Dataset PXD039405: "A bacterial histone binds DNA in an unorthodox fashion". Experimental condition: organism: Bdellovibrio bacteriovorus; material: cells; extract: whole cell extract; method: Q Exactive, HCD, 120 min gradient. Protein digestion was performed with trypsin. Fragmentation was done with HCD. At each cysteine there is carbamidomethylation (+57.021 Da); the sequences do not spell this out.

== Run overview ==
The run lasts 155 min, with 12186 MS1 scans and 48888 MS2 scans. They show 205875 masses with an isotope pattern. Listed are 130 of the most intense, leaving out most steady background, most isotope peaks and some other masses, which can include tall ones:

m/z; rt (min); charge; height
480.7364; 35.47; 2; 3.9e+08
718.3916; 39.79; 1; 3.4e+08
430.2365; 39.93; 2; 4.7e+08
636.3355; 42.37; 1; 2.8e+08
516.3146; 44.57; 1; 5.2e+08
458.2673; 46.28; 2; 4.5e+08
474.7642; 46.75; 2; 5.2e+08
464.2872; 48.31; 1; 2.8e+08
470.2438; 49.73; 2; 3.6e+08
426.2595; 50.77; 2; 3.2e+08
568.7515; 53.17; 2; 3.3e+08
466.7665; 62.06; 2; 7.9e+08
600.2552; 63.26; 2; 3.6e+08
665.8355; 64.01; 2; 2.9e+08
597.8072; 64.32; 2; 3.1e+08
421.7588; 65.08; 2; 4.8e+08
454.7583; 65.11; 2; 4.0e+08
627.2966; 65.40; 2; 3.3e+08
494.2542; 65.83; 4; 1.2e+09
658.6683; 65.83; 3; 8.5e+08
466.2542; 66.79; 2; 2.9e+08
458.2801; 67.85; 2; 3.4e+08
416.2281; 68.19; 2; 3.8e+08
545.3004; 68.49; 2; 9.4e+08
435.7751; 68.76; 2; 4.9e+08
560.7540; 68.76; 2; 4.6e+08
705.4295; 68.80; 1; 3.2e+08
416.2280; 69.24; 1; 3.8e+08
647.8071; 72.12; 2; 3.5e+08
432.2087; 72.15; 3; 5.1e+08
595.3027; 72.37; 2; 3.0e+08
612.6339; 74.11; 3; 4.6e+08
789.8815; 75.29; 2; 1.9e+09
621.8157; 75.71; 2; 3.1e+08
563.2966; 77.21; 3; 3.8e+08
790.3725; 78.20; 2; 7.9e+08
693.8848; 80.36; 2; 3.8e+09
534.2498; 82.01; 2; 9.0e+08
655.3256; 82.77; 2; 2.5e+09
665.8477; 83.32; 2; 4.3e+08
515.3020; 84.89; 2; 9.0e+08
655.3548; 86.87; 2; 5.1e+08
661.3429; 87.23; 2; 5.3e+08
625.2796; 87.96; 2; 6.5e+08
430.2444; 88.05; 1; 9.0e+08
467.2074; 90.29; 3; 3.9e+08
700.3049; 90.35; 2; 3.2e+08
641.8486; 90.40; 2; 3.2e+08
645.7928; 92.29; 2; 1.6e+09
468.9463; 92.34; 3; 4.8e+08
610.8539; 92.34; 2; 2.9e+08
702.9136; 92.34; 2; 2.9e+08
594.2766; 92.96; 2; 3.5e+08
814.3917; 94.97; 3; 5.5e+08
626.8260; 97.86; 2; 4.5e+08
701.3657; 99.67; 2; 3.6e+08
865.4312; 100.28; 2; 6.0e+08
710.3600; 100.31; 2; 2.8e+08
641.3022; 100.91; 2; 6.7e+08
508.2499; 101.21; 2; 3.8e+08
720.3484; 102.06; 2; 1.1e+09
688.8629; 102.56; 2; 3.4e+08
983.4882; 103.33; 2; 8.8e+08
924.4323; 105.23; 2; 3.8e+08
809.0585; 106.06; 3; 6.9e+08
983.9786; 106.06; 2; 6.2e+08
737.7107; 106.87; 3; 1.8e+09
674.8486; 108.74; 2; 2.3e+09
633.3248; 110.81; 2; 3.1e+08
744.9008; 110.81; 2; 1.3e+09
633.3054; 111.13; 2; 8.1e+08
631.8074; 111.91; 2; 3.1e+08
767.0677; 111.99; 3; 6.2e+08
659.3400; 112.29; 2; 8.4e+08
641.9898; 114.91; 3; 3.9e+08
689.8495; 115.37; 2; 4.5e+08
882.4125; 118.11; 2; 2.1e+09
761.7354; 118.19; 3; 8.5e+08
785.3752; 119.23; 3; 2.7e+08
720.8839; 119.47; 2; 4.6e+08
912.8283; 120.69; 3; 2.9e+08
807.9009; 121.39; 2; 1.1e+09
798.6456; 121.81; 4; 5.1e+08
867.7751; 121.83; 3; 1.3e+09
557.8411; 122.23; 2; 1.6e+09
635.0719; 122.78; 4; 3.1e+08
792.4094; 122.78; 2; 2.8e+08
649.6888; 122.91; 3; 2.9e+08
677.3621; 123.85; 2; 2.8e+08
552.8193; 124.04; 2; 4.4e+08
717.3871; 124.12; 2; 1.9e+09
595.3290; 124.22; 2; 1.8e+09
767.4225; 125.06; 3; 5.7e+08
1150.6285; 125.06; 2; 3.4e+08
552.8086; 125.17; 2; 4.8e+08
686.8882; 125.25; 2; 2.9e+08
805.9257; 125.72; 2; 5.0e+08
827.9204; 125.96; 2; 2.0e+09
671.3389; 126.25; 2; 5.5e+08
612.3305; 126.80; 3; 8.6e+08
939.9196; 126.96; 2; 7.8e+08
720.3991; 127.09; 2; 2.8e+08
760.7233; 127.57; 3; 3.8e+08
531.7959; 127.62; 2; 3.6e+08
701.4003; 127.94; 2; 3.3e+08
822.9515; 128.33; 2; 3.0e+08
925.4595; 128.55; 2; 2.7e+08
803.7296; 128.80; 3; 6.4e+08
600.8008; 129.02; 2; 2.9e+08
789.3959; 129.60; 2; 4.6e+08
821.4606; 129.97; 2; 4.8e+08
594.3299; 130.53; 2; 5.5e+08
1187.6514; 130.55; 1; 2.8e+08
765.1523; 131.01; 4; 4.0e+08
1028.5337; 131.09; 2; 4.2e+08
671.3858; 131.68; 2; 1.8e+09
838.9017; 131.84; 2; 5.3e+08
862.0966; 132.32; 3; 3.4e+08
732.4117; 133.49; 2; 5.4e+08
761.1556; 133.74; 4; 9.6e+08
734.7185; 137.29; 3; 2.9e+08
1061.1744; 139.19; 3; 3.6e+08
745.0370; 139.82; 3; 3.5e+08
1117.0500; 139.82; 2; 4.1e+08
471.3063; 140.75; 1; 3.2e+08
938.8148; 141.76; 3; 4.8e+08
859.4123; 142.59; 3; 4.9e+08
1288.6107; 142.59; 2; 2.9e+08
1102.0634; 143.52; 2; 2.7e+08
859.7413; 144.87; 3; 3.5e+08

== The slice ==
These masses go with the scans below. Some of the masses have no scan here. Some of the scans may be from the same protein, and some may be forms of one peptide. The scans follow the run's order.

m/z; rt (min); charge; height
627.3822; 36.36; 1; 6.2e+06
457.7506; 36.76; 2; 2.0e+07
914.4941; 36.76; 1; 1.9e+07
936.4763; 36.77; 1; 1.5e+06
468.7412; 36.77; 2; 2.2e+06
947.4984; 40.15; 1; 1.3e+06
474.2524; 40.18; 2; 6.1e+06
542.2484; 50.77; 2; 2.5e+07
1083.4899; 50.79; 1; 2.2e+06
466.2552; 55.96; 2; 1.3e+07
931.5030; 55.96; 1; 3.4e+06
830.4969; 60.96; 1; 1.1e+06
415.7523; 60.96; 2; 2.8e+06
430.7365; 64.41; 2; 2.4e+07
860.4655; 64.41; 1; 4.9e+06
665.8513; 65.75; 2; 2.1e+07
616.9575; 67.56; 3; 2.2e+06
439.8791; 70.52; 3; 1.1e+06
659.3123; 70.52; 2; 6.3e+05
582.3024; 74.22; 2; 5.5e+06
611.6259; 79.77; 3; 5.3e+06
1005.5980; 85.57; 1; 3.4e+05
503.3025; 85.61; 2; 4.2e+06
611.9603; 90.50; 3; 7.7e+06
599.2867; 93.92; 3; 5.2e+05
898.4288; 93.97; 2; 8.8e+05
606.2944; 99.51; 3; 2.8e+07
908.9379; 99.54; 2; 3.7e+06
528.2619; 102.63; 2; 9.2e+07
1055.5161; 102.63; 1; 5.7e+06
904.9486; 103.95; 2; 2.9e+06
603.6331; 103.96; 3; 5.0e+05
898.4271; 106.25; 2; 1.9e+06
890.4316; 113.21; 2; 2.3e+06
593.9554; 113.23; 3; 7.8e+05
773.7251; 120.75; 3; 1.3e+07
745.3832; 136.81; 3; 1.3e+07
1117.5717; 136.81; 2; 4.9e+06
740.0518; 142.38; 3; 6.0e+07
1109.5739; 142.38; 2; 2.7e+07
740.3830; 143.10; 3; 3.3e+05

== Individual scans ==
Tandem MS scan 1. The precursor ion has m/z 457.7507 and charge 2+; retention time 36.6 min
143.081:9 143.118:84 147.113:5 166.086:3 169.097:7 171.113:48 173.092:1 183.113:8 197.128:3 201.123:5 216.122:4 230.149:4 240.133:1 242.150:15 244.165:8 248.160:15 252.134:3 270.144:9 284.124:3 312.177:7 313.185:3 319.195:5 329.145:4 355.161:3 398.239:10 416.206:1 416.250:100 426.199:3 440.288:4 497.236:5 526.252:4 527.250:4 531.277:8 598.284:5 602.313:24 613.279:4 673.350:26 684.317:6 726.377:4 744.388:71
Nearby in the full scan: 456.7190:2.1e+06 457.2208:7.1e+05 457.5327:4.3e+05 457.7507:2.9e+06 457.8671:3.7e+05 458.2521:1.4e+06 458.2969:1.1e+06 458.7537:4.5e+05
Fragment assignments: internal AA 143.081; a2 143.118; y1 147.113; internal PA 169.097; b2 171.113; internal AT 173.092; y2-H2O 230.149; b3 242.150; y2 248.160; internal PAT-H2O 252.134; internal PAT 270.144; internal ADP 284.124; b4 313.185; y3 319.195; internal AAAD 329.145; internal AADP 355.161; y4-H2O 398.239; y4 416.250; y5 531.277; y6 602.313; y7 673.350; y8-H2O 726.377; y8 744.388
Top hit: AVAAADPATK
Confidence: firm
Protein: Adventurous gliding motility protein R (aglR, Q6MPL4)

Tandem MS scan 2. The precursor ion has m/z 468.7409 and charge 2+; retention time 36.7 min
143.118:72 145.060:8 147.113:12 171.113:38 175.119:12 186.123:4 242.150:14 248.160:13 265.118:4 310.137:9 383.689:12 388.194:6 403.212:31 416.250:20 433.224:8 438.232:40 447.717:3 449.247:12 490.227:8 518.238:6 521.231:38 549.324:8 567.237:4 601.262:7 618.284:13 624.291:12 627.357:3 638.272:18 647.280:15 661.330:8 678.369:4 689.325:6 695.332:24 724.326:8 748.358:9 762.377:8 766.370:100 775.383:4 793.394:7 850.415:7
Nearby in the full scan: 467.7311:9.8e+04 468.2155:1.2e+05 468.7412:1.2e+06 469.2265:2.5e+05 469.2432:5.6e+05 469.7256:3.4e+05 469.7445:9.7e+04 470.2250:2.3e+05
Compared with scan 1, the neutral mass is about 21.98 Da heavier. Shared peaks include scan 1's b2, b3, y1, y2 and y4. Shifted by that mass: scan 1's y6 to 624.291, y7 to 695.332, y8 to 766.370.
Fragment assignments: a2 143.118; y1 147.113; b2 171.113; b3 242.150; y2 248.160; y8 2+ 383.689; y4 416.250; y9 2+ 433.224; b6 521.231; b7 618.284; y6 624.291; a8 661.330; b8 689.325; y7 695.332; y8-H2O 748.358; y8 766.370
Top hit: AVAAADPATK with a sodium ion in place of a proton (+21.982 Da); the site is not settled
Confidence: good
Protein: Adventurous gliding motility protein R (aglR, Q6MPL4)

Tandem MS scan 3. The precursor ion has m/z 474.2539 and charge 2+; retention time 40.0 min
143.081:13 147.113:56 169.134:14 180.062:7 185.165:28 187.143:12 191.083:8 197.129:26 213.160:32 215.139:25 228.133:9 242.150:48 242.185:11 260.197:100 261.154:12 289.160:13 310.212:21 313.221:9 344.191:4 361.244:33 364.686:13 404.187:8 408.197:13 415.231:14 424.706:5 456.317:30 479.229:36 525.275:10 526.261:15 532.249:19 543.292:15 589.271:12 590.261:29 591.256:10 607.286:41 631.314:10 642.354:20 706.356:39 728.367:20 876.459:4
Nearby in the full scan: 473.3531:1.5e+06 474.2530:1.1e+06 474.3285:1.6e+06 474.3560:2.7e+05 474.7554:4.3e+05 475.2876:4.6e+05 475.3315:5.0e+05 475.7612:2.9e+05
Fragment assignments: y1 147.113; b3 242.150; y2 261.154; y3-CH4SO 344.191; y4-CH4SO 415.231; y4 479.229; y5-CH4SO 543.292; y5-NH3 590.261; y5 607.286; y6-CH4SO 642.354; y6 706.356; y8 876.459
Top hit: AGLVQAM[Oxidation]NK
Confidence: firm
Protein: Adventurous gliding motility protein R (aglR, Q6MPL4)
Probably mixed in: SMPVQDGGR (2+), giving y3 289.160; y4 404.187; y5 532.249; y6 631.314; y7 728.367

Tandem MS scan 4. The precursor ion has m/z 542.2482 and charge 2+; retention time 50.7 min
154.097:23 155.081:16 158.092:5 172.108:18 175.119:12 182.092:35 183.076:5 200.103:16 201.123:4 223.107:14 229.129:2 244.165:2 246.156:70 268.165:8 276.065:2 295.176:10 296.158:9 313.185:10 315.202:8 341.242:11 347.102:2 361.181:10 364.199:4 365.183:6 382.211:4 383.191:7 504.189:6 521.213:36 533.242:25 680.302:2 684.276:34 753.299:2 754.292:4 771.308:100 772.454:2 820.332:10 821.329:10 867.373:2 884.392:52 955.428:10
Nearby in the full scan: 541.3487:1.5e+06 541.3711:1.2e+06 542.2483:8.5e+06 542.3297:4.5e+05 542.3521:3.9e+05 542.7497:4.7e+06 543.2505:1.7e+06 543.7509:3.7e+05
Fragment assignments: y1-NH3 158.092; a2 172.108; y1 175.119; b2-H2O 182.092; b2-NH3 183.076; b2 200.103; internal IS 201.123; y2-NH3 229.129; y2 246.156; internal CD 276.065; b3-H2O 295.176; b3-NH3 296.158; b3 313.185; internal CDA 347.102; y3 361.181; b4-H2O 382.211; b4-NH3 383.191; y4-NH3 504.189; y4 521.213; prec-H2O 2+ 533.242; y5 684.276; y6-H2O 753.299; y6 771.308; b7-H2O 820.332; b7-H2O iso1 821.329; y7-NH3 867.373; y7 884.392; y8 955.428
Top hit: QAISYCDAR
Confidence: firm
Protein: Adventurous gliding motility protein R (aglR, Q6MPL4)

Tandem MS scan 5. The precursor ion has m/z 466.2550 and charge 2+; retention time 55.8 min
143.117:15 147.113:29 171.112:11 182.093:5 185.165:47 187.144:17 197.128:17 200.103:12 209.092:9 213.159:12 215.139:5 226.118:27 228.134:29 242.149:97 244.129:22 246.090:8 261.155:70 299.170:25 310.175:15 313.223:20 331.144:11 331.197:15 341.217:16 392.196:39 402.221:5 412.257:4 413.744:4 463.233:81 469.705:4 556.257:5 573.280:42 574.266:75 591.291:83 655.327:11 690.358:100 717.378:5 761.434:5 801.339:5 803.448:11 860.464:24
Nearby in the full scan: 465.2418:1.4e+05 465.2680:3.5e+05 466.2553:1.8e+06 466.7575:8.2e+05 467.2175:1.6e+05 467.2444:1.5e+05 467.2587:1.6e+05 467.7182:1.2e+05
Compared with scan 3, the neutral mass is about 16.00 Da lighter. The peaks in common include scan 3's b3, y1 and y2. Moved by the same mass: that scan's y4 to 463.233, y5 to 591.291, y6 to 690.358, y8 to 860.464.
Fragment assignments: internal GL-CO 143.117; y1 147.113; internal GL 171.112; internal LV-CO 185.165; internal QA 200.103; internal LV 213.159; internal VQ 228.134; b3 242.149; y2-NH3 244.129; internal MN 246.090; y2 261.155; internal VQA 299.170; a4 313.223; internal QAM 331.144; b4 341.217; y3 392.196; y7 2+ 402.221; internal LVQA 412.257; y4 463.233; y5-NH3 574.266; y5 591.291; y6 690.358; y7 803.448; y8 860.464
Top hit: AGLVQAMNK
Confidence: firm
Protein: Adventurous gliding motility protein R (aglR, Q6MPL4)

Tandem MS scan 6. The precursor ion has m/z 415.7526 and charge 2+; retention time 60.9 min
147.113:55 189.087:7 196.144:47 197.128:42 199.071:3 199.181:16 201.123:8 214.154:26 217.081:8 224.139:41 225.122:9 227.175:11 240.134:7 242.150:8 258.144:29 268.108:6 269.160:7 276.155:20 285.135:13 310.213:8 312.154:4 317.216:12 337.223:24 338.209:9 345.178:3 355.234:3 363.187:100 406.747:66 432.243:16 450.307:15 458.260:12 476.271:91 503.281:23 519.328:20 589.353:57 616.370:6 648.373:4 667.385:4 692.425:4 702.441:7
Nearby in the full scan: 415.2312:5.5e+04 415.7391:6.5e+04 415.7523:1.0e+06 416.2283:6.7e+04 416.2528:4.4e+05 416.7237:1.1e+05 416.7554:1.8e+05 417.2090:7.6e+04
Fragment assignments: y1 147.113; internal SE-CO 189.087; internal SE-H2O 199.071; internal LI-CO 199.181; internal LS 201.123; a2 214.154; internal SE 217.081; b2-H2O 224.139; b2-NH3 225.122; internal LI 227.175; b2 242.150; y2-H2O 258.144; y2 276.155; b3-H2O 337.223; b3-NH3 338.209; y3-H2O 345.178; b3 355.234; y3 363.187; prec-H2O 2+ 406.747; b4-H2O 450.307; y4-H2O 458.260; y4 476.271; y5 589.353; y6 702.441
Top hit: QLILSEK
Confidence: firm
Protein: Crp/Fnr family transcriptional regulator (Bd1300, Q6MNF7)

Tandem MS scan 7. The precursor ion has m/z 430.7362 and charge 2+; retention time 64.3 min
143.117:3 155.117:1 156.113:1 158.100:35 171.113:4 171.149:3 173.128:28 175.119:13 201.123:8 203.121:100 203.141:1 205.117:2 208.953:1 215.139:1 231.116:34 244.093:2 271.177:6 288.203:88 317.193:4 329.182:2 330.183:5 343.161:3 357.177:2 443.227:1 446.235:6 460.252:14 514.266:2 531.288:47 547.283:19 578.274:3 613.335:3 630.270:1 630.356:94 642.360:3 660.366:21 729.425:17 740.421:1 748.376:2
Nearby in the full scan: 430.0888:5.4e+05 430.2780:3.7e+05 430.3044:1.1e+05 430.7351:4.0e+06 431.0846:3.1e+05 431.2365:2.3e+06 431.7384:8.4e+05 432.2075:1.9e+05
Fragment assignments: internal VA-CO 143.117; internal VA 171.113; y1 175.119; a2 203.121; b2 231.116; internal AGD 244.093; y2-NH3 271.177; y2 288.203; b3 330.183; internal VAGD 343.161; internal AGDL 357.177; y4-NH3 443.227; y4 460.252; y5-NH3 514.266; y5 531.288; y6-NH3 613.335; y6 630.356; y7 729.425
Top hit: MVVAGDLR
Confidence: firm
Protein: Adventurous gliding motility protein R (aglR, Q6MPL4)
Probably mixed in: SLLTEAAR (2+), giving b2 201.123; y3 317.193; y4 446.235; y5 547.283; y6 660.366

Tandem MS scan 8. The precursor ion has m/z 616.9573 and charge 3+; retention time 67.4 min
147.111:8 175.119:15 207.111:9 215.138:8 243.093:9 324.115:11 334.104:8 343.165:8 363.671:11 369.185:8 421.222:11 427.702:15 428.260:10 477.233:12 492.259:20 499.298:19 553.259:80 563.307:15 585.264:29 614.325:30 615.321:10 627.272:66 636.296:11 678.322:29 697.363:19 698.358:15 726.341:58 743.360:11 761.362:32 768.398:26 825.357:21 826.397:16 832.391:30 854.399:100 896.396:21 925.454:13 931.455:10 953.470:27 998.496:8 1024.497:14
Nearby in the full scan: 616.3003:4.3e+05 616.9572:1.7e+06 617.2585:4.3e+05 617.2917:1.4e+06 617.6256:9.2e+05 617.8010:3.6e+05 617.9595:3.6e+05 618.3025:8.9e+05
Fragment assignments: y1 175.119; internal AM[Oxidation]D 334.104; b6 2+ 363.671; b3 369.185; y3 421.222; b7 2+ 427.702; y4-CH4SO 428.260; b8 2+ 477.233; y4 492.259; y5-CH4SO 499.298; y10-H2O 2+ 553.259; y6-CH4SO 614.325; b5 627.272; y6 678.322; b6 726.341; y7-CH4SO 761.362; y7 825.357; y8-CH4SO 832.391; b7 854.399; y8 896.396; b8 953.470; b9 1024.497
Top hit: RPDEEVQVAM[Oxidation]DAAVM[Oxidation]R
Confidence: firm
Protein: Adventurous gliding motility protein R (aglR, Q6MPL4)

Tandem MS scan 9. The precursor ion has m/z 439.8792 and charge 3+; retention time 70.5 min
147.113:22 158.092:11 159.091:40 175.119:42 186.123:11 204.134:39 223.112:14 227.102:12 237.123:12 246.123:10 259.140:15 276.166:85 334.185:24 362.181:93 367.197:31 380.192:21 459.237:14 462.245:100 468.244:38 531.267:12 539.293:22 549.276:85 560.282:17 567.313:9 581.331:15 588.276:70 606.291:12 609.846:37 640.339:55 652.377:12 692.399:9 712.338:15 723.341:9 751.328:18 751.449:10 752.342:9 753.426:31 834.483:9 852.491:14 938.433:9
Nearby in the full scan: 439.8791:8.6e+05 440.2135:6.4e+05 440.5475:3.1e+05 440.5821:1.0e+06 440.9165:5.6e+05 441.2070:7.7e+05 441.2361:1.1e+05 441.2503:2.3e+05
Fragment assignments: y1-NH3 158.092; immonium W 159.091; y1 175.119; y3-NH3 2+ 223.112; internal PE 227.102; y2-NH3 259.140; y2 276.166; b3-H2O 362.181; b3 380.192; b4-H2O 459.237; y3 462.245; y4-H2O 531.267; y4 549.276; b5-H2O 588.276; b5 606.291; y5 712.338; y7 938.433
Top hit: ELHPEYSWTR
Confidence: firm
Protein: Crp/Fnr family transcriptional regulator (Bd1300, Q6MNF7)
Probably mixed in: TGIRPDLVTYGK (3+), giving y1 147.113; y2 204.134; y3 367.197; y4 468.244; y5 567.313; b6 640.339; b7 753.426; b8 852.491

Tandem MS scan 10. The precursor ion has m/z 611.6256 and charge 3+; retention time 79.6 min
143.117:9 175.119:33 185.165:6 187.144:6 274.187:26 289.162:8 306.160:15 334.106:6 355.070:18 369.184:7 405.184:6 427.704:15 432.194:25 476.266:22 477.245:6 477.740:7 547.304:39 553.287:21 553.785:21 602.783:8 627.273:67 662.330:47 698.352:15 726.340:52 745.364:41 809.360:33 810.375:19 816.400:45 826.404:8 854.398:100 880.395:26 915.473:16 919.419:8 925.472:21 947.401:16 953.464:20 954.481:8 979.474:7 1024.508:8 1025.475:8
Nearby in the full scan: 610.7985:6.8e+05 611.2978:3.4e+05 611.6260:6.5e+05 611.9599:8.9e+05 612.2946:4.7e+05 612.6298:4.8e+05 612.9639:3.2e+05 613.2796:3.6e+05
Compared with scan 8, the neutral mass is about 16.00 Da lighter. The peaks in common include that scan's b5, b6, b7, b7 2+, b8, b8 2+, b9 and y1. Shifted by that mass: scan 8's y4 to 476.266, y6 to 662.330, y7 to 809.360, y8 to 880.395.
Fragment assignments: y1 175.119; y2 306.160; internal AM[Oxidation]D 334.106; b3 369.184; y7 2+ 405.184; b7 2+ 427.704; y8-NH3 2+ 432.194; y4 476.266; b8 2+ 477.245; y5 547.304; b5 627.273; y6 662.330; b6 726.340; y7-CH4SO 745.364; y7 809.360; y8-CH4SO 816.400; a7 826.404; b7 854.398; y8 880.395; y9-CH4SO 915.473; a8 925.472; b8 953.464; y9 979.474; b9 1024.508
Top hit: RPDEEVQVAM[Oxidation]DAAVMR
Confidence: firm
Protein: Adventurous gliding motility protein R (aglR, Q6MPL4)

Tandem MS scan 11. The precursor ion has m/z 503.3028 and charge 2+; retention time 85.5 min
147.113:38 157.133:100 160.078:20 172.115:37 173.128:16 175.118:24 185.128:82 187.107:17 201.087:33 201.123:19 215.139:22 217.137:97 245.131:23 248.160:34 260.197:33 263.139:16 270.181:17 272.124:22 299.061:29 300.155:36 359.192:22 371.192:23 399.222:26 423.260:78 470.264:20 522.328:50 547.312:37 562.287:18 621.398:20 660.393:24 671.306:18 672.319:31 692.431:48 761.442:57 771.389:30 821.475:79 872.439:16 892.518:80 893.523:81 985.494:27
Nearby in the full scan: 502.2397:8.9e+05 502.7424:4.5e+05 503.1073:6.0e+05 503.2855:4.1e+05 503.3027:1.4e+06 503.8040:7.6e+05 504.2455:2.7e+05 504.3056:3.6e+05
Fragment assignments: y1 147.113; a2 157.133; b2 185.128; internal AE 201.087; y2 260.197; internal VY 263.139; internal AVV 270.181; internal AEA 272.124; internal EAV 300.155; internal AEAV 371.192; internal EAVV 399.222; y3 423.260; y4 522.328; y5 621.398; y6 692.431; y7 821.475; y8 892.518; y8 iso1 893.523
Top hit: IAEAVVYLK
Confidence: firm
Protein: Crp/Fnr family transcriptional regulator (Bd1300, Q6MNF7)

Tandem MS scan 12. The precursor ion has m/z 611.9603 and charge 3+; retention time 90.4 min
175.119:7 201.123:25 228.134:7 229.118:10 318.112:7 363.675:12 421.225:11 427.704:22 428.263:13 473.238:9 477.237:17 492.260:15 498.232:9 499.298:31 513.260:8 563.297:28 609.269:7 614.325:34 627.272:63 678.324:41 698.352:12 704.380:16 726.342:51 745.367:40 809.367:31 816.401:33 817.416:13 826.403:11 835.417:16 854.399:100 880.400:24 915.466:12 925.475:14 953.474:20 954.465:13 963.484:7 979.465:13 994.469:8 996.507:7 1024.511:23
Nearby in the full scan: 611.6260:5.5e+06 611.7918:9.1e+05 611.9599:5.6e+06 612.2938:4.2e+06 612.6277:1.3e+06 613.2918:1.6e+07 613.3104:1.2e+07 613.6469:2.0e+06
Fragment assignments: y1 175.119; internal EV-CO 201.123; internal VQ 228.134; internal EV 229.118; internal AMD 318.112; b6 2+ 363.675; y3 421.225; b7 2+ 427.704; y4-CH4SO 428.263; b8 2+ 477.237; y4 492.260; b4 498.232; y5-CH4SO 499.298; y5 563.297; b5-H2O 609.269; y6-CH4SO 614.325; b5 627.272; y6 678.324; a6 698.352; b6 726.342; y7-CH4SO 745.367; y7 809.367; y8-CH4SO 816.401; a7 826.403; b7 854.399; y8 880.400; a8 925.475; b8 953.474; y9 979.465; a9 996.507; b9 1024.511
Top hit: RPDEEVQVAMDAAVM[Oxidation]R with an M+1 precursor
Confidence: firm
Protein: Adventurous gliding motility protein R (aglR, Q6MPL4)

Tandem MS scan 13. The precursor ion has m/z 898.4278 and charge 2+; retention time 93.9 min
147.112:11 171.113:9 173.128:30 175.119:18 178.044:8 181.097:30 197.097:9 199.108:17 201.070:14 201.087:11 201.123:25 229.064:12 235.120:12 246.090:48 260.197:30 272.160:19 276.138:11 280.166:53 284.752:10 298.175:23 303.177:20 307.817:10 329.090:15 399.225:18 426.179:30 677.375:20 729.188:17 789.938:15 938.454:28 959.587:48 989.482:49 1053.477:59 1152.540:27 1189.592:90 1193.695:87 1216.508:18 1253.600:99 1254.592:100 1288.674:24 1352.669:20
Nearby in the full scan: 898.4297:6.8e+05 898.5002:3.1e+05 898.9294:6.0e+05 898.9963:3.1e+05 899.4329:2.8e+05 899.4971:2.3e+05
Fragment assignments: y1 175.119; b2-NH3 229.064; b2 246.090; internal PTV-H2O 280.166; internal PTV 298.175; y2 303.177; internal PTVT 399.225; b4-H2O 426.179; y5 677.375; y7 938.454; y8-CH4SO 989.482; y8 1053.477; y9 1152.540; y10-CH4SO 1189.592; b11-NH3 1216.508; y10 1253.600; y11 1352.669
Top hit: MNPTVTVDNM[Oxidation]NFIQR
Confidence: firm
Protein: Adventurous gliding motility protein R (aglR, Q6MPL4)

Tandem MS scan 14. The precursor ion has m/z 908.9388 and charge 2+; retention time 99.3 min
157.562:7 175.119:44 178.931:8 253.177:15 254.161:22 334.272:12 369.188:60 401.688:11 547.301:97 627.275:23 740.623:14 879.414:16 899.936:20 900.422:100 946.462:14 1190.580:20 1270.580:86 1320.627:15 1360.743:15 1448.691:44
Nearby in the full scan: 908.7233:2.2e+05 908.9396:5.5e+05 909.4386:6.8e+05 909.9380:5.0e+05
Against scan 10, this peptide measures about 15.99 Da lighter. Recurring here: scan 10's b3, b5, y1 and y5.
Fragment assignments: y1 175.119; b2 254.161; b3 369.188; y5 547.301; b5 627.275; prec-H2O 2+ 899.936; prec-NH3 2+ 900.422; y9-NH3 946.462; b11 1270.580; y13 1448.691
Top hit: RPDEEVQVAMDAAVMR
Confidence: good
Protein: Adventurous gliding motility protein R (aglR, Q6MPL4)

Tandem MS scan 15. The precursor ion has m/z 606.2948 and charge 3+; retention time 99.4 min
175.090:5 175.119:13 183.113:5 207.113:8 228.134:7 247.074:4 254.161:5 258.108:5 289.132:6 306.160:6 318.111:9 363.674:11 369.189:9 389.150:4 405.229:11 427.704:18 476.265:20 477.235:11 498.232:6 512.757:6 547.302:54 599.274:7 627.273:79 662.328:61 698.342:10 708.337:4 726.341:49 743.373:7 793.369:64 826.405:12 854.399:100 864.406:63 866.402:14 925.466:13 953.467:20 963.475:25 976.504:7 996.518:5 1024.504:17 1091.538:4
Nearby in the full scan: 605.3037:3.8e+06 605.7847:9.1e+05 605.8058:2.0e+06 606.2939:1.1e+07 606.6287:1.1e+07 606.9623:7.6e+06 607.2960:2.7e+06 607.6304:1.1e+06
The same neutral mass as scan 14, in a different charge state and at about the same time. Shared peaks include scan 14's b2, b3, b5, y1 and y5.
Fragment assignments: y1 175.119; internal VQ 228.134; internal MD 247.074; b2 254.161; internal DAA 258.108; y2-NH3 289.132; y2 306.160; internal AMD 318.111; b6 2+ 363.674; b3 369.189; internal AMDA 389.150; y3 405.229; b7 2+ 427.704; y4 476.265; b8 2+ 477.235; b4 498.232; b9 2+ 512.757; y5 547.302; a5 599.274; b5 627.273; y6 662.328; a6 698.342; b6-H2O 708.337; b6 726.341; y7 793.369; a7 826.405; b7 854.399; y8 864.406; b8 953.467; y9 963.475; b9 1024.504; y10 1091.538
Top hit: RPDEEVQVAMDAAVMR
Confidence: firm
Protein: Adventurous gliding motility protein R (aglR, Q6MPL4)

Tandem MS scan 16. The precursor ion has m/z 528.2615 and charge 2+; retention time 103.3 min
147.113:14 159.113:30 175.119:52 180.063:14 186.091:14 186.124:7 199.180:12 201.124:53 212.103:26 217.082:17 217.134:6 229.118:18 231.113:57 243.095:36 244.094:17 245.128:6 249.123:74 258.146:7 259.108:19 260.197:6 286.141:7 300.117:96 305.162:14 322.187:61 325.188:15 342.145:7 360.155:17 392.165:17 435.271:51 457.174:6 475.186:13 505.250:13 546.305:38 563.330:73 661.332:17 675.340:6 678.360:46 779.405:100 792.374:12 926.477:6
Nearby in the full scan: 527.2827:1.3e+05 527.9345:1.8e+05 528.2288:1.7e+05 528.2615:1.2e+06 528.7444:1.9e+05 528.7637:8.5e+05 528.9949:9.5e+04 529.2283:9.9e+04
Fragment assignments: y1 175.119; internal TD 217.082; internal DQ 244.094; a2 249.123; b2-H2O 259.108; y2-NH3 305.162; y2 322.187; b3-H2O 360.155; y3 435.271; b4-H2O 475.186; y4-NH3 546.305; y4 563.330; y5-NH3 661.332; y5 678.360; y6 779.405; y7 926.477
Top hit: EFTDQIFR
Confidence: firm
Protein: Adventurous gliding motility protein R (aglR, Q6MPL4)

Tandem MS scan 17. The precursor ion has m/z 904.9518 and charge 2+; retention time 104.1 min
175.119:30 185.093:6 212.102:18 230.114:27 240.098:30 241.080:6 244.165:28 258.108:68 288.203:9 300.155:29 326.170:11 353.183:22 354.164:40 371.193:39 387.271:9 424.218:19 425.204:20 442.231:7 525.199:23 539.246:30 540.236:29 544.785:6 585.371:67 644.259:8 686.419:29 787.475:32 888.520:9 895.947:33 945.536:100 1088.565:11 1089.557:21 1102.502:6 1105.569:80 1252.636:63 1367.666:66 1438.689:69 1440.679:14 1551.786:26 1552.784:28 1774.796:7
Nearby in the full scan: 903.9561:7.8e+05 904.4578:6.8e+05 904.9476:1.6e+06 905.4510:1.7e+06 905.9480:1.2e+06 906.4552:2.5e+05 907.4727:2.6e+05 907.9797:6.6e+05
Fragment assignments: y1 175.119; a2 230.114; b2-H2O 240.098; b2-NH3 241.080; b2 258.108; y2 288.203; internal IAD 300.155; b3-H2O 353.183; b3-NH3 354.164; b3 371.193; y3 387.271; b4-H2O 424.218; b4-NH3 425.204; b4 442.231; b5-H2O 539.246; b5-NH3 540.236; y5 585.371; y6 686.419; y7 787.475; y8 888.520; prec-H2O 2+ 895.947; y9 945.536; y10 1105.569; y11 1252.636; y12 1367.666; y13 1438.689; y14 1551.786; y14 iso1 1552.784
Top hit: QEIADFCGTTTPTVIR
Confidence: good
Protein: Crp/Fnr family transcriptional regulator (Bd1300, Q6MNF7)

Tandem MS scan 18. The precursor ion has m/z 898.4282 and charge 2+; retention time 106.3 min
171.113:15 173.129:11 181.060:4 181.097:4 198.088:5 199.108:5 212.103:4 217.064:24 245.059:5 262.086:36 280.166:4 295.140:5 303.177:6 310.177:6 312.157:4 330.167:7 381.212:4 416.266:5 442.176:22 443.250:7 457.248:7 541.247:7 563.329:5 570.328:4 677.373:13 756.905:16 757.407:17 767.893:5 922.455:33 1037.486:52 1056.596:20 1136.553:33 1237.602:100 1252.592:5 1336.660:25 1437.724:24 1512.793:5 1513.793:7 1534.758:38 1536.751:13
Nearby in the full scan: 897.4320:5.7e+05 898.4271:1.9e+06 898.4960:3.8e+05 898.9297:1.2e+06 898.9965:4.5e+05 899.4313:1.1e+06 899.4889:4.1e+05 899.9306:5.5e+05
Fragment assignments: internal PT-CO 171.113; internal PT-H2O 181.097; b2-CH4SO 198.088; internal PT 199.108; internal NP 212.103; b2-NH3 245.059; b2 262.086; b3-CH4SO 295.140; y2 303.177; y3 416.266; b4-H2O 442.176; b5-H2O 541.247; y4 563.329; y5 677.373; y13 2+ 767.893; y7 922.455; y8 1037.486; y9 1136.553; y10 1237.602; y11 1336.660; y12 1437.724; y13 1534.758
Top hit: M[Oxidation]NPTVTVDNMNFIQR
Confidence: firm
Protein: Adventurous gliding motility protein R (aglR, Q6MPL4)

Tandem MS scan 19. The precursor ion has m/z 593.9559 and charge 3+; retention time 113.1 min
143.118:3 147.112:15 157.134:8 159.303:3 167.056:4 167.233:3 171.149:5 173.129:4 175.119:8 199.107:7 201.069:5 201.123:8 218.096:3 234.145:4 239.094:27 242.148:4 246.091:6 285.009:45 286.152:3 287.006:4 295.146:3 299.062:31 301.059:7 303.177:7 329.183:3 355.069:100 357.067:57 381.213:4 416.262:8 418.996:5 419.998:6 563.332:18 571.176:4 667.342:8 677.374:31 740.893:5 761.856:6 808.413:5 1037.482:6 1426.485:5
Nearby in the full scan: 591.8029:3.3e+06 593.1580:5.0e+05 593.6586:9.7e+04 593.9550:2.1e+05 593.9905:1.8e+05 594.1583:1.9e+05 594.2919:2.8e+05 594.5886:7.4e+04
Relative to scan 13, the neutral mass is about 16.00 Da lighter. The peaks in common include scan 13's b2, y1, y2 and y5. Shifted by that mass: scan 13's y8 to 1037.482.
Fragment assignments: y1 175.119; a2 218.096; b2 246.091; y2-NH3 286.152; y2 303.177; y3 416.262; y4 563.332; y5 677.374; y6 808.413; y8 1037.482
Top hit: MNPTVTVDNMNFIQR
Confidence: firm
Protein: Adventurous gliding motility protein R (aglR, Q6MPL4)

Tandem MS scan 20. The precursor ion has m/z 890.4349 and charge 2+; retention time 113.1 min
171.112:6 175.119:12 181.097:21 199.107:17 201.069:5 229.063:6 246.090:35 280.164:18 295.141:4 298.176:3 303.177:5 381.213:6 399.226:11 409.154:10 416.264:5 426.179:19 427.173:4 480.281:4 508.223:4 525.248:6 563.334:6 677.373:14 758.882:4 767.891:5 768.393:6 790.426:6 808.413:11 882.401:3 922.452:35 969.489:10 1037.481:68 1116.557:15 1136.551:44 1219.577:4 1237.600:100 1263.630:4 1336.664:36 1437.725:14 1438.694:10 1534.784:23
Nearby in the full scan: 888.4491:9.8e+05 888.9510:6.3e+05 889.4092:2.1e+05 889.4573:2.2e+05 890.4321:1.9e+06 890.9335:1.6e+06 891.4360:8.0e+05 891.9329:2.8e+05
Same neutral mass as scan 19, at another charge and at about the same time. Shared peaks include scan 19's b2, y1, y2, y3, y4, y5, y6 and y8.
Fragment assignments: internal PT-CO 171.112; y1 175.119; internal PT-H2O 181.097; internal PT 199.107; b2-NH3 229.063; b2 246.090; internal PTV-H2O 280.164; internal PTV 298.176; y2 303.177; internal PTVT 399.226; y3 416.264; b4-H2O 426.179; b5-H2O 525.248; y4 563.334; y5 677.373; y13-H2O 2+ 758.882; y13 2+ 767.891; y13 2+ iso1 768.393; y6 808.413; y7 922.452; y8 1037.481; y9 1136.551; y10-H2O 1219.577; y10 1237.600; y11 1336.664; y12 1437.725
Top hit: MNPTVTVDNMNFIQR
Confidence: good
Protein: Adventurous gliding motility protein R (aglR, Q6MPL4)

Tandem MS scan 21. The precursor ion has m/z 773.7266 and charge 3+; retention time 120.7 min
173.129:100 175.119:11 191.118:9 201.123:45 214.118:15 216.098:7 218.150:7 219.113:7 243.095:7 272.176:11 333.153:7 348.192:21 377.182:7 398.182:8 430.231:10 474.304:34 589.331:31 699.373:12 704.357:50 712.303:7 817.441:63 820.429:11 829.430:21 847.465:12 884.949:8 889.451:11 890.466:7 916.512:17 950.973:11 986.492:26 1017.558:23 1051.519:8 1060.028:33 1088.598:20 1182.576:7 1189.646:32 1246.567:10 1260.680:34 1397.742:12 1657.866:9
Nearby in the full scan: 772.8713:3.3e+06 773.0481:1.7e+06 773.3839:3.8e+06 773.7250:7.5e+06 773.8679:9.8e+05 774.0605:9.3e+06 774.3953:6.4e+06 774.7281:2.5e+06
Fragment assignments: a2 173.129; y1 175.119; internal FA-CO 191.118; b2 201.123; internal FA 219.113; internal FAN 333.153; b3 348.192; internal PYH 398.182; y4 474.304; y5 589.331; y13 2+ 699.373; y6 704.357; y7 817.441; y15-H2O 2+ 820.429; y15 2+ 829.430; y16-H2O 2+ 884.949; y8 916.512; y17 2+ 950.973; y18 2+ 986.492; y9 1017.558; y19-NH3 2+ 1051.519; y19 2+ 1060.028; y10 1088.598; y11 1189.646; y12 1260.680; y13 1397.742; y15 1657.866
Top hit: SLFANEPYHATATVIDDSVLR
Confidence: firm
Protein: Crp/Fnr family transcriptional regulator (Bd1300, Q6MNF7)

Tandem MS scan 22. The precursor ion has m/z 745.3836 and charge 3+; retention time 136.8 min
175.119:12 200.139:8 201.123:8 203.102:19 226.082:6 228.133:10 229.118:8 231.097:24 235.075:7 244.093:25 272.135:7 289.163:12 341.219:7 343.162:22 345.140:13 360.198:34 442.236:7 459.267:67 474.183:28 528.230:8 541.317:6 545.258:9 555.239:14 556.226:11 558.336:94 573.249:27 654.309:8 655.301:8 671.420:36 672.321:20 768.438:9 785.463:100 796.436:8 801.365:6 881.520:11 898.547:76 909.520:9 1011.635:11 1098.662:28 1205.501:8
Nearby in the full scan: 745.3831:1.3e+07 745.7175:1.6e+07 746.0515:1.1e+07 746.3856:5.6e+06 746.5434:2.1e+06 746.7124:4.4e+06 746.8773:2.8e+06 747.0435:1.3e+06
Fragment assignments: y1 175.119; internal LN-CO 200.139; internal SL 201.123; a2 203.102; internal EN-H2O 226.082; internal LN 228.133; internal EV 229.118; b2 231.097; internal SM[Oxidation] 235.075; internal EN 244.093; y2-NH3 272.135; y2 289.163; internal LLN 341.219; internal NEV 343.162; b3 345.140; y3 360.198; y4-NH3 442.236; y4 459.267; b4 474.183; a5 545.258; b5-H2O 555.239; b5-NH3 556.226; y5 558.336; b5 573.249; b6-H2O 654.309; y6 671.420; b6 672.321; y7-NH3 768.438; y7 785.463; b7 801.365; y8-NH3 881.520; y8 898.547; y9 1011.635; y10 1098.662; b11-H2O 1205.501
Top hit: TENEVVETSM[Oxidation]SLLNLVVANR
Confidence: firm
Protein: Adventurous gliding motility protein R (aglR, Q6MPL4)

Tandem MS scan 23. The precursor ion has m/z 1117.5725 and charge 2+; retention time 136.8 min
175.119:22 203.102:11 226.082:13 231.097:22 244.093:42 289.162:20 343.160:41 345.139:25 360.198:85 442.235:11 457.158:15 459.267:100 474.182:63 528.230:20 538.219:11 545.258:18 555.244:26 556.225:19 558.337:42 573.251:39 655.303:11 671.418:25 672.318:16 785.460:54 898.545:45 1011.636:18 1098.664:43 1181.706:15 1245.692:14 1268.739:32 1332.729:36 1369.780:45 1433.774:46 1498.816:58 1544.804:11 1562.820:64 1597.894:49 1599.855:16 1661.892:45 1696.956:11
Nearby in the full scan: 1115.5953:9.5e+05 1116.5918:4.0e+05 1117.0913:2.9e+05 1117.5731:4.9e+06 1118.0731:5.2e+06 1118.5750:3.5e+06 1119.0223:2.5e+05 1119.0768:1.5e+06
Same neutral mass as scan 22, at another charge and at about the same time. Recurring here: scan 22's y3, y4, y5, y6, y7, y8, y9 and y10.
Fragment assignments: y1 175.119; a2 203.102; internal EN-H2O 226.082; b2 231.097; internal EN 244.093; y2 289.162; internal NEV 343.160; b3 345.139; y3 360.198; b4-NH3 457.158; y4 459.267; b4 474.182; a5 545.258; b5-H2O 555.244; b5-NH3 556.225; y5 558.337; b5 573.251; y6 671.418; b6 672.318; y7 785.460; y8 898.545; y9 1011.636; y10 1098.664; y11-CH4SO 1181.706; y11 1245.692; y12-CH4SO 1268.739; y12 1332.729; y13-CH4SO 1369.780; y13 1433.774; y14-CH4SO 1498.816; y14-H2O 1544.804; y14 1562.820; y15-CH4SO 1597.894; y15 1661.892; y16-CH4SO 1696.956
Top hit: TENEVVETSM[Oxidation]SLLNLVVANR
Confidence: firm
Protein: Adventurous gliding motility protein R (aglR, Q6MPL4)

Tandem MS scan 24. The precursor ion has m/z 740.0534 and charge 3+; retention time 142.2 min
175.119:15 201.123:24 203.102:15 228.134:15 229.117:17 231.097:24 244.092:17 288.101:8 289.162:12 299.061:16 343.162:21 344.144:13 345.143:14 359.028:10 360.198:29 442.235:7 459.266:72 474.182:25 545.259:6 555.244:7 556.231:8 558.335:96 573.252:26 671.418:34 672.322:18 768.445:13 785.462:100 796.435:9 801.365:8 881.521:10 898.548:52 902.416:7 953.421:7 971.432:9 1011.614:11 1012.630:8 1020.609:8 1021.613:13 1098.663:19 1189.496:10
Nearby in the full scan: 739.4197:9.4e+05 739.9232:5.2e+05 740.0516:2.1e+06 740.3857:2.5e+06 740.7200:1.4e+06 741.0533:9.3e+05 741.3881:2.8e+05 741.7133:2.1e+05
Relative to scan 22, this peptide measures about 15.99 Da lighter. The peaks in common include that scan's y2, y3, y4, y5, y6, y7, y8 and y10.
Fragment assignments: y1 175.119; internal SL 201.123; a2 203.102; internal LN 228.134; internal EV 229.117; b2 231.097; internal EN 244.092; y2 289.162; internal NEV 343.162; b3 345.143; y3 360.198; y4-NH3 442.235; y4 459.266; b4 474.182; a5 545.259; b5-H2O 555.244; b5-NH3 556.231; y5 558.335; b5 573.252; y6 671.418; b6 672.322; y7-NH3 768.445; y7 785.462; b7 801.365; y8-NH3 881.521; y8 898.548; b8 902.416; b9-H2O 971.432; y10 1098.663; b11-H2O 1189.496
Top hit: TENEVVETSMSLLNLVVANR
Confidence: firm
Protein: Adventurous gliding motility protein R (aglR, Q6MPL4)

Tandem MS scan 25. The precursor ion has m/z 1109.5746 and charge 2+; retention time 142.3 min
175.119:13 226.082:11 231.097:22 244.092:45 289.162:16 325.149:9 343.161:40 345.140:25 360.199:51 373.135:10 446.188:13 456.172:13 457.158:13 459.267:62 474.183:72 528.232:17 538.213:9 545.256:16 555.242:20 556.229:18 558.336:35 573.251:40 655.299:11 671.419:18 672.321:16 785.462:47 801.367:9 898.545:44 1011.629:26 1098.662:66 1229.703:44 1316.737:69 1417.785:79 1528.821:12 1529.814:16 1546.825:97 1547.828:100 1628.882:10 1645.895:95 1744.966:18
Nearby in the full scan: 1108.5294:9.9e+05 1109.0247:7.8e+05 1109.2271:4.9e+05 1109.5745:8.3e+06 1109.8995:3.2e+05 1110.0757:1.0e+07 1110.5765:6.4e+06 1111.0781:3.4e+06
The same neutral mass as scan 24, in a different charge state and at about the same time. The peaks in common include that scan's y2, y3, y4, y5, y6, y7, y8 and y10.
Fragment assignments: y1 175.119; internal EN-H2O 226.082; b2 231.097; internal EN 244.092; y2 289.162; internal NEV-H2O 325.149; internal NEV 343.161; b3 345.140; y3 360.199; internal ENE 373.135; a4 446.188; b4-H2O 456.172; b4-NH3 457.158; y4 459.267; b4 474.183; a5 545.256; b5-H2O 555.242; b5-NH3 556.229; y5 558.336; b5 573.251; b6-NH3 655.299; y6 671.419; b6 672.321; y7 785.462; b7 801.367; y8 898.545; y9 1011.629; y10 1098.662; y11 1229.703; y12 1316.737; y13 1417.785; y14-H2O 1528.821; y14-H2O iso1 1529.814; y14 1546.825; y14 iso1 1547.828; y15 1645.895; y16 1744.966
Top hit: TENEVVETSMSLLNLVVANR
Confidence: firm
Protein: Adventurous gliding motility protein R (aglR, Q6MPL4)

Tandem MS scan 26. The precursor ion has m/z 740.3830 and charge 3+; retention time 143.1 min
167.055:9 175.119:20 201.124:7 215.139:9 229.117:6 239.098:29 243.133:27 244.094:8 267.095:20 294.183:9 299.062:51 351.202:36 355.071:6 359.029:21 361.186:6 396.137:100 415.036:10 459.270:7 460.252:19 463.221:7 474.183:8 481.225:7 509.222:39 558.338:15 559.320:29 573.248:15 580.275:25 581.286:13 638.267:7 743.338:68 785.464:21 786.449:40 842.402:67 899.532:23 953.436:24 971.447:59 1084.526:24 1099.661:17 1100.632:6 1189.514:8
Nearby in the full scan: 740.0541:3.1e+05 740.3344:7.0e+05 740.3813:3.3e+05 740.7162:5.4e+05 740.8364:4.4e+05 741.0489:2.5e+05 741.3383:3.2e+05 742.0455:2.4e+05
Compared with scan 24, the neutral mass is about 0.99 Da heavier. Recurring here: that scan's b4, b5 and y1. Shifted by that mass: that scan's y3 to 361.186, y4 to 460.252, y5 to 559.320, y7 to 786.449, y8 to 899.532.
Fragment assignments: y1 175.119; y3 361.186; y4 460.252; b4 474.183; y5 559.320; b5 573.248; y7 786.449; y8 899.532; y10 1099.661; b11-H2O 1189.514
Top hit: TENEVVETSMSLLNLVVAN[Deamidated]R
Confidence: good
Protein: Adventurous gliding motility protein R (aglR, Q6MPL4)

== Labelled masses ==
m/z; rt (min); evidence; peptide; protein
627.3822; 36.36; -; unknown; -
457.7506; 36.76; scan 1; AVAAADPATK; aglR
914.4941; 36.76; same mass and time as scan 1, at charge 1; AVAAADPATK; aglR
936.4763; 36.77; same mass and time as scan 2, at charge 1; AVAAADPATK and a sodium ion in place of a proton (+21.982 Da), position not fixed by the fragments; aglR
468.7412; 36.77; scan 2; AVAAADPATK with a sodium ion in place of a proton (+21.982 Da) (unlocalised); aglR
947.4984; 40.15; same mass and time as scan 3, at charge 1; AGLVQAM[Oxidation]NK; aglR
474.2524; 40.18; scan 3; AGLVQAM[Oxidation]NK; aglR
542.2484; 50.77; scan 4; QAISYCDAR; aglR
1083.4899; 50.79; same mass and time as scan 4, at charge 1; QAISYCDAR; aglR
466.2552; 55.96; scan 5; AGLVQAMNK; aglR
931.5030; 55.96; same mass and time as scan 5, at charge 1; AGLVQAMNK; aglR
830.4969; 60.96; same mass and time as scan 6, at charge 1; QLILSEK; Crp/Fnr family transcriptional regulator (Q6MNF7)
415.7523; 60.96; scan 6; QLILSEK; Crp/Fnr family transcriptional regulator (Q6MNF7)
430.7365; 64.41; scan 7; MVVAGDLR; aglR
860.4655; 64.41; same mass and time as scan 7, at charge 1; MVVAGDLR; aglR
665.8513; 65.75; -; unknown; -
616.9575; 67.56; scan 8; RPDEEVQVAM[Oxidation]DAAVM[Oxidation]R; aglR
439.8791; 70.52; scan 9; ELHPEYSWTR; Crp/Fnr family transcriptional regulator (Q6MNF7)
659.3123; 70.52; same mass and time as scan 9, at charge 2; ELHPEYSWTR; Crp/Fnr family transcriptional regulator (Q6MNF7)
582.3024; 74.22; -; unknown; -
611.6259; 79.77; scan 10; RPDEEVQVAM[Oxidation]DAAVMR; aglR
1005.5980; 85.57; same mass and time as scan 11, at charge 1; IAEAVVYLK; Crp/Fnr family transcriptional regulator (Q6MNF7)
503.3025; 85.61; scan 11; IAEAVVYLK; Crp/Fnr family transcriptional regulator (Q6MNF7)
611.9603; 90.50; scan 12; RPDEEVQVAMDAAVM[Oxidation]R with an M+1 precursor; aglR
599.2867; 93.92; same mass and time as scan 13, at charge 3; MNPTVTVDNM[Oxidation]NFIQR; aglR
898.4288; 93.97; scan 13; MNPTVTVDNM[Oxidation]NFIQR; aglR
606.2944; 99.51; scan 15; RPDEEVQVAMDAAVMR; aglR
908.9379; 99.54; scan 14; RPDEEVQVAMDAAVMR; aglR
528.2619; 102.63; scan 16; EFTDQIFR; aglR
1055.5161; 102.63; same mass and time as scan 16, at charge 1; EFTDQIFR; aglR
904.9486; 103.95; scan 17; QEIADFCGTTTPTVIR; Crp/Fnr family transcriptional regulator (Q6MNF7)
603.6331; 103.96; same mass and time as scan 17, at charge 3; QEIADFCGTTTPTVIR; Crp/Fnr family transcriptional regulator (Q6MNF7)
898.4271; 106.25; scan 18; M[Oxidation]NPTVTVDNMNFIQR; aglR
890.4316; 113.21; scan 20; MNPTVTVDNMNFIQR; aglR
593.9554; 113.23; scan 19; MNPTVTVDNMNFIQR; aglR
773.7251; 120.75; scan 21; SLFANEPYHATATVIDDSVLR; Crp/Fnr family transcriptional regulator (Q6MNF7)
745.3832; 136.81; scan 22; TENEVVETSM[Oxidation]SLLNLVVANR; aglR
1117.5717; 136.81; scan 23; TENEVVETSM[Oxidation]SLLNLVVANR; aglR
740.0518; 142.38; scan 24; TENEVVETSMSLLNLVVANR; aglR
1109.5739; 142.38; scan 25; TENEVVETSMSLLNLVVANR; aglR
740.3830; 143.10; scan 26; TENEVVETSMSLLNLVVAN[Deamidated]R; aglR

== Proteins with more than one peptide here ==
- Scans 1, 2, 3, 4, 5, 7, 8, 10, 12, 13, 14, 15, 16, 18, 19, 20, 22, 23, 24, 25 and 26: 8 peptides of Adventurous gliding motility protein R (aglR, Q6MPL4). These scans cover residues 1-15, 54-78, 88-112, 149-158 and 197-216 of its 221 residues.
- Scans 6, 9, 11, 17 and 21: 5 peptides of Crp/Fnr family transcriptional regulator (Bd1300, Q6MNF7). These scans cover residues 66-86, 122-128 and 134-168 of its 198 residues.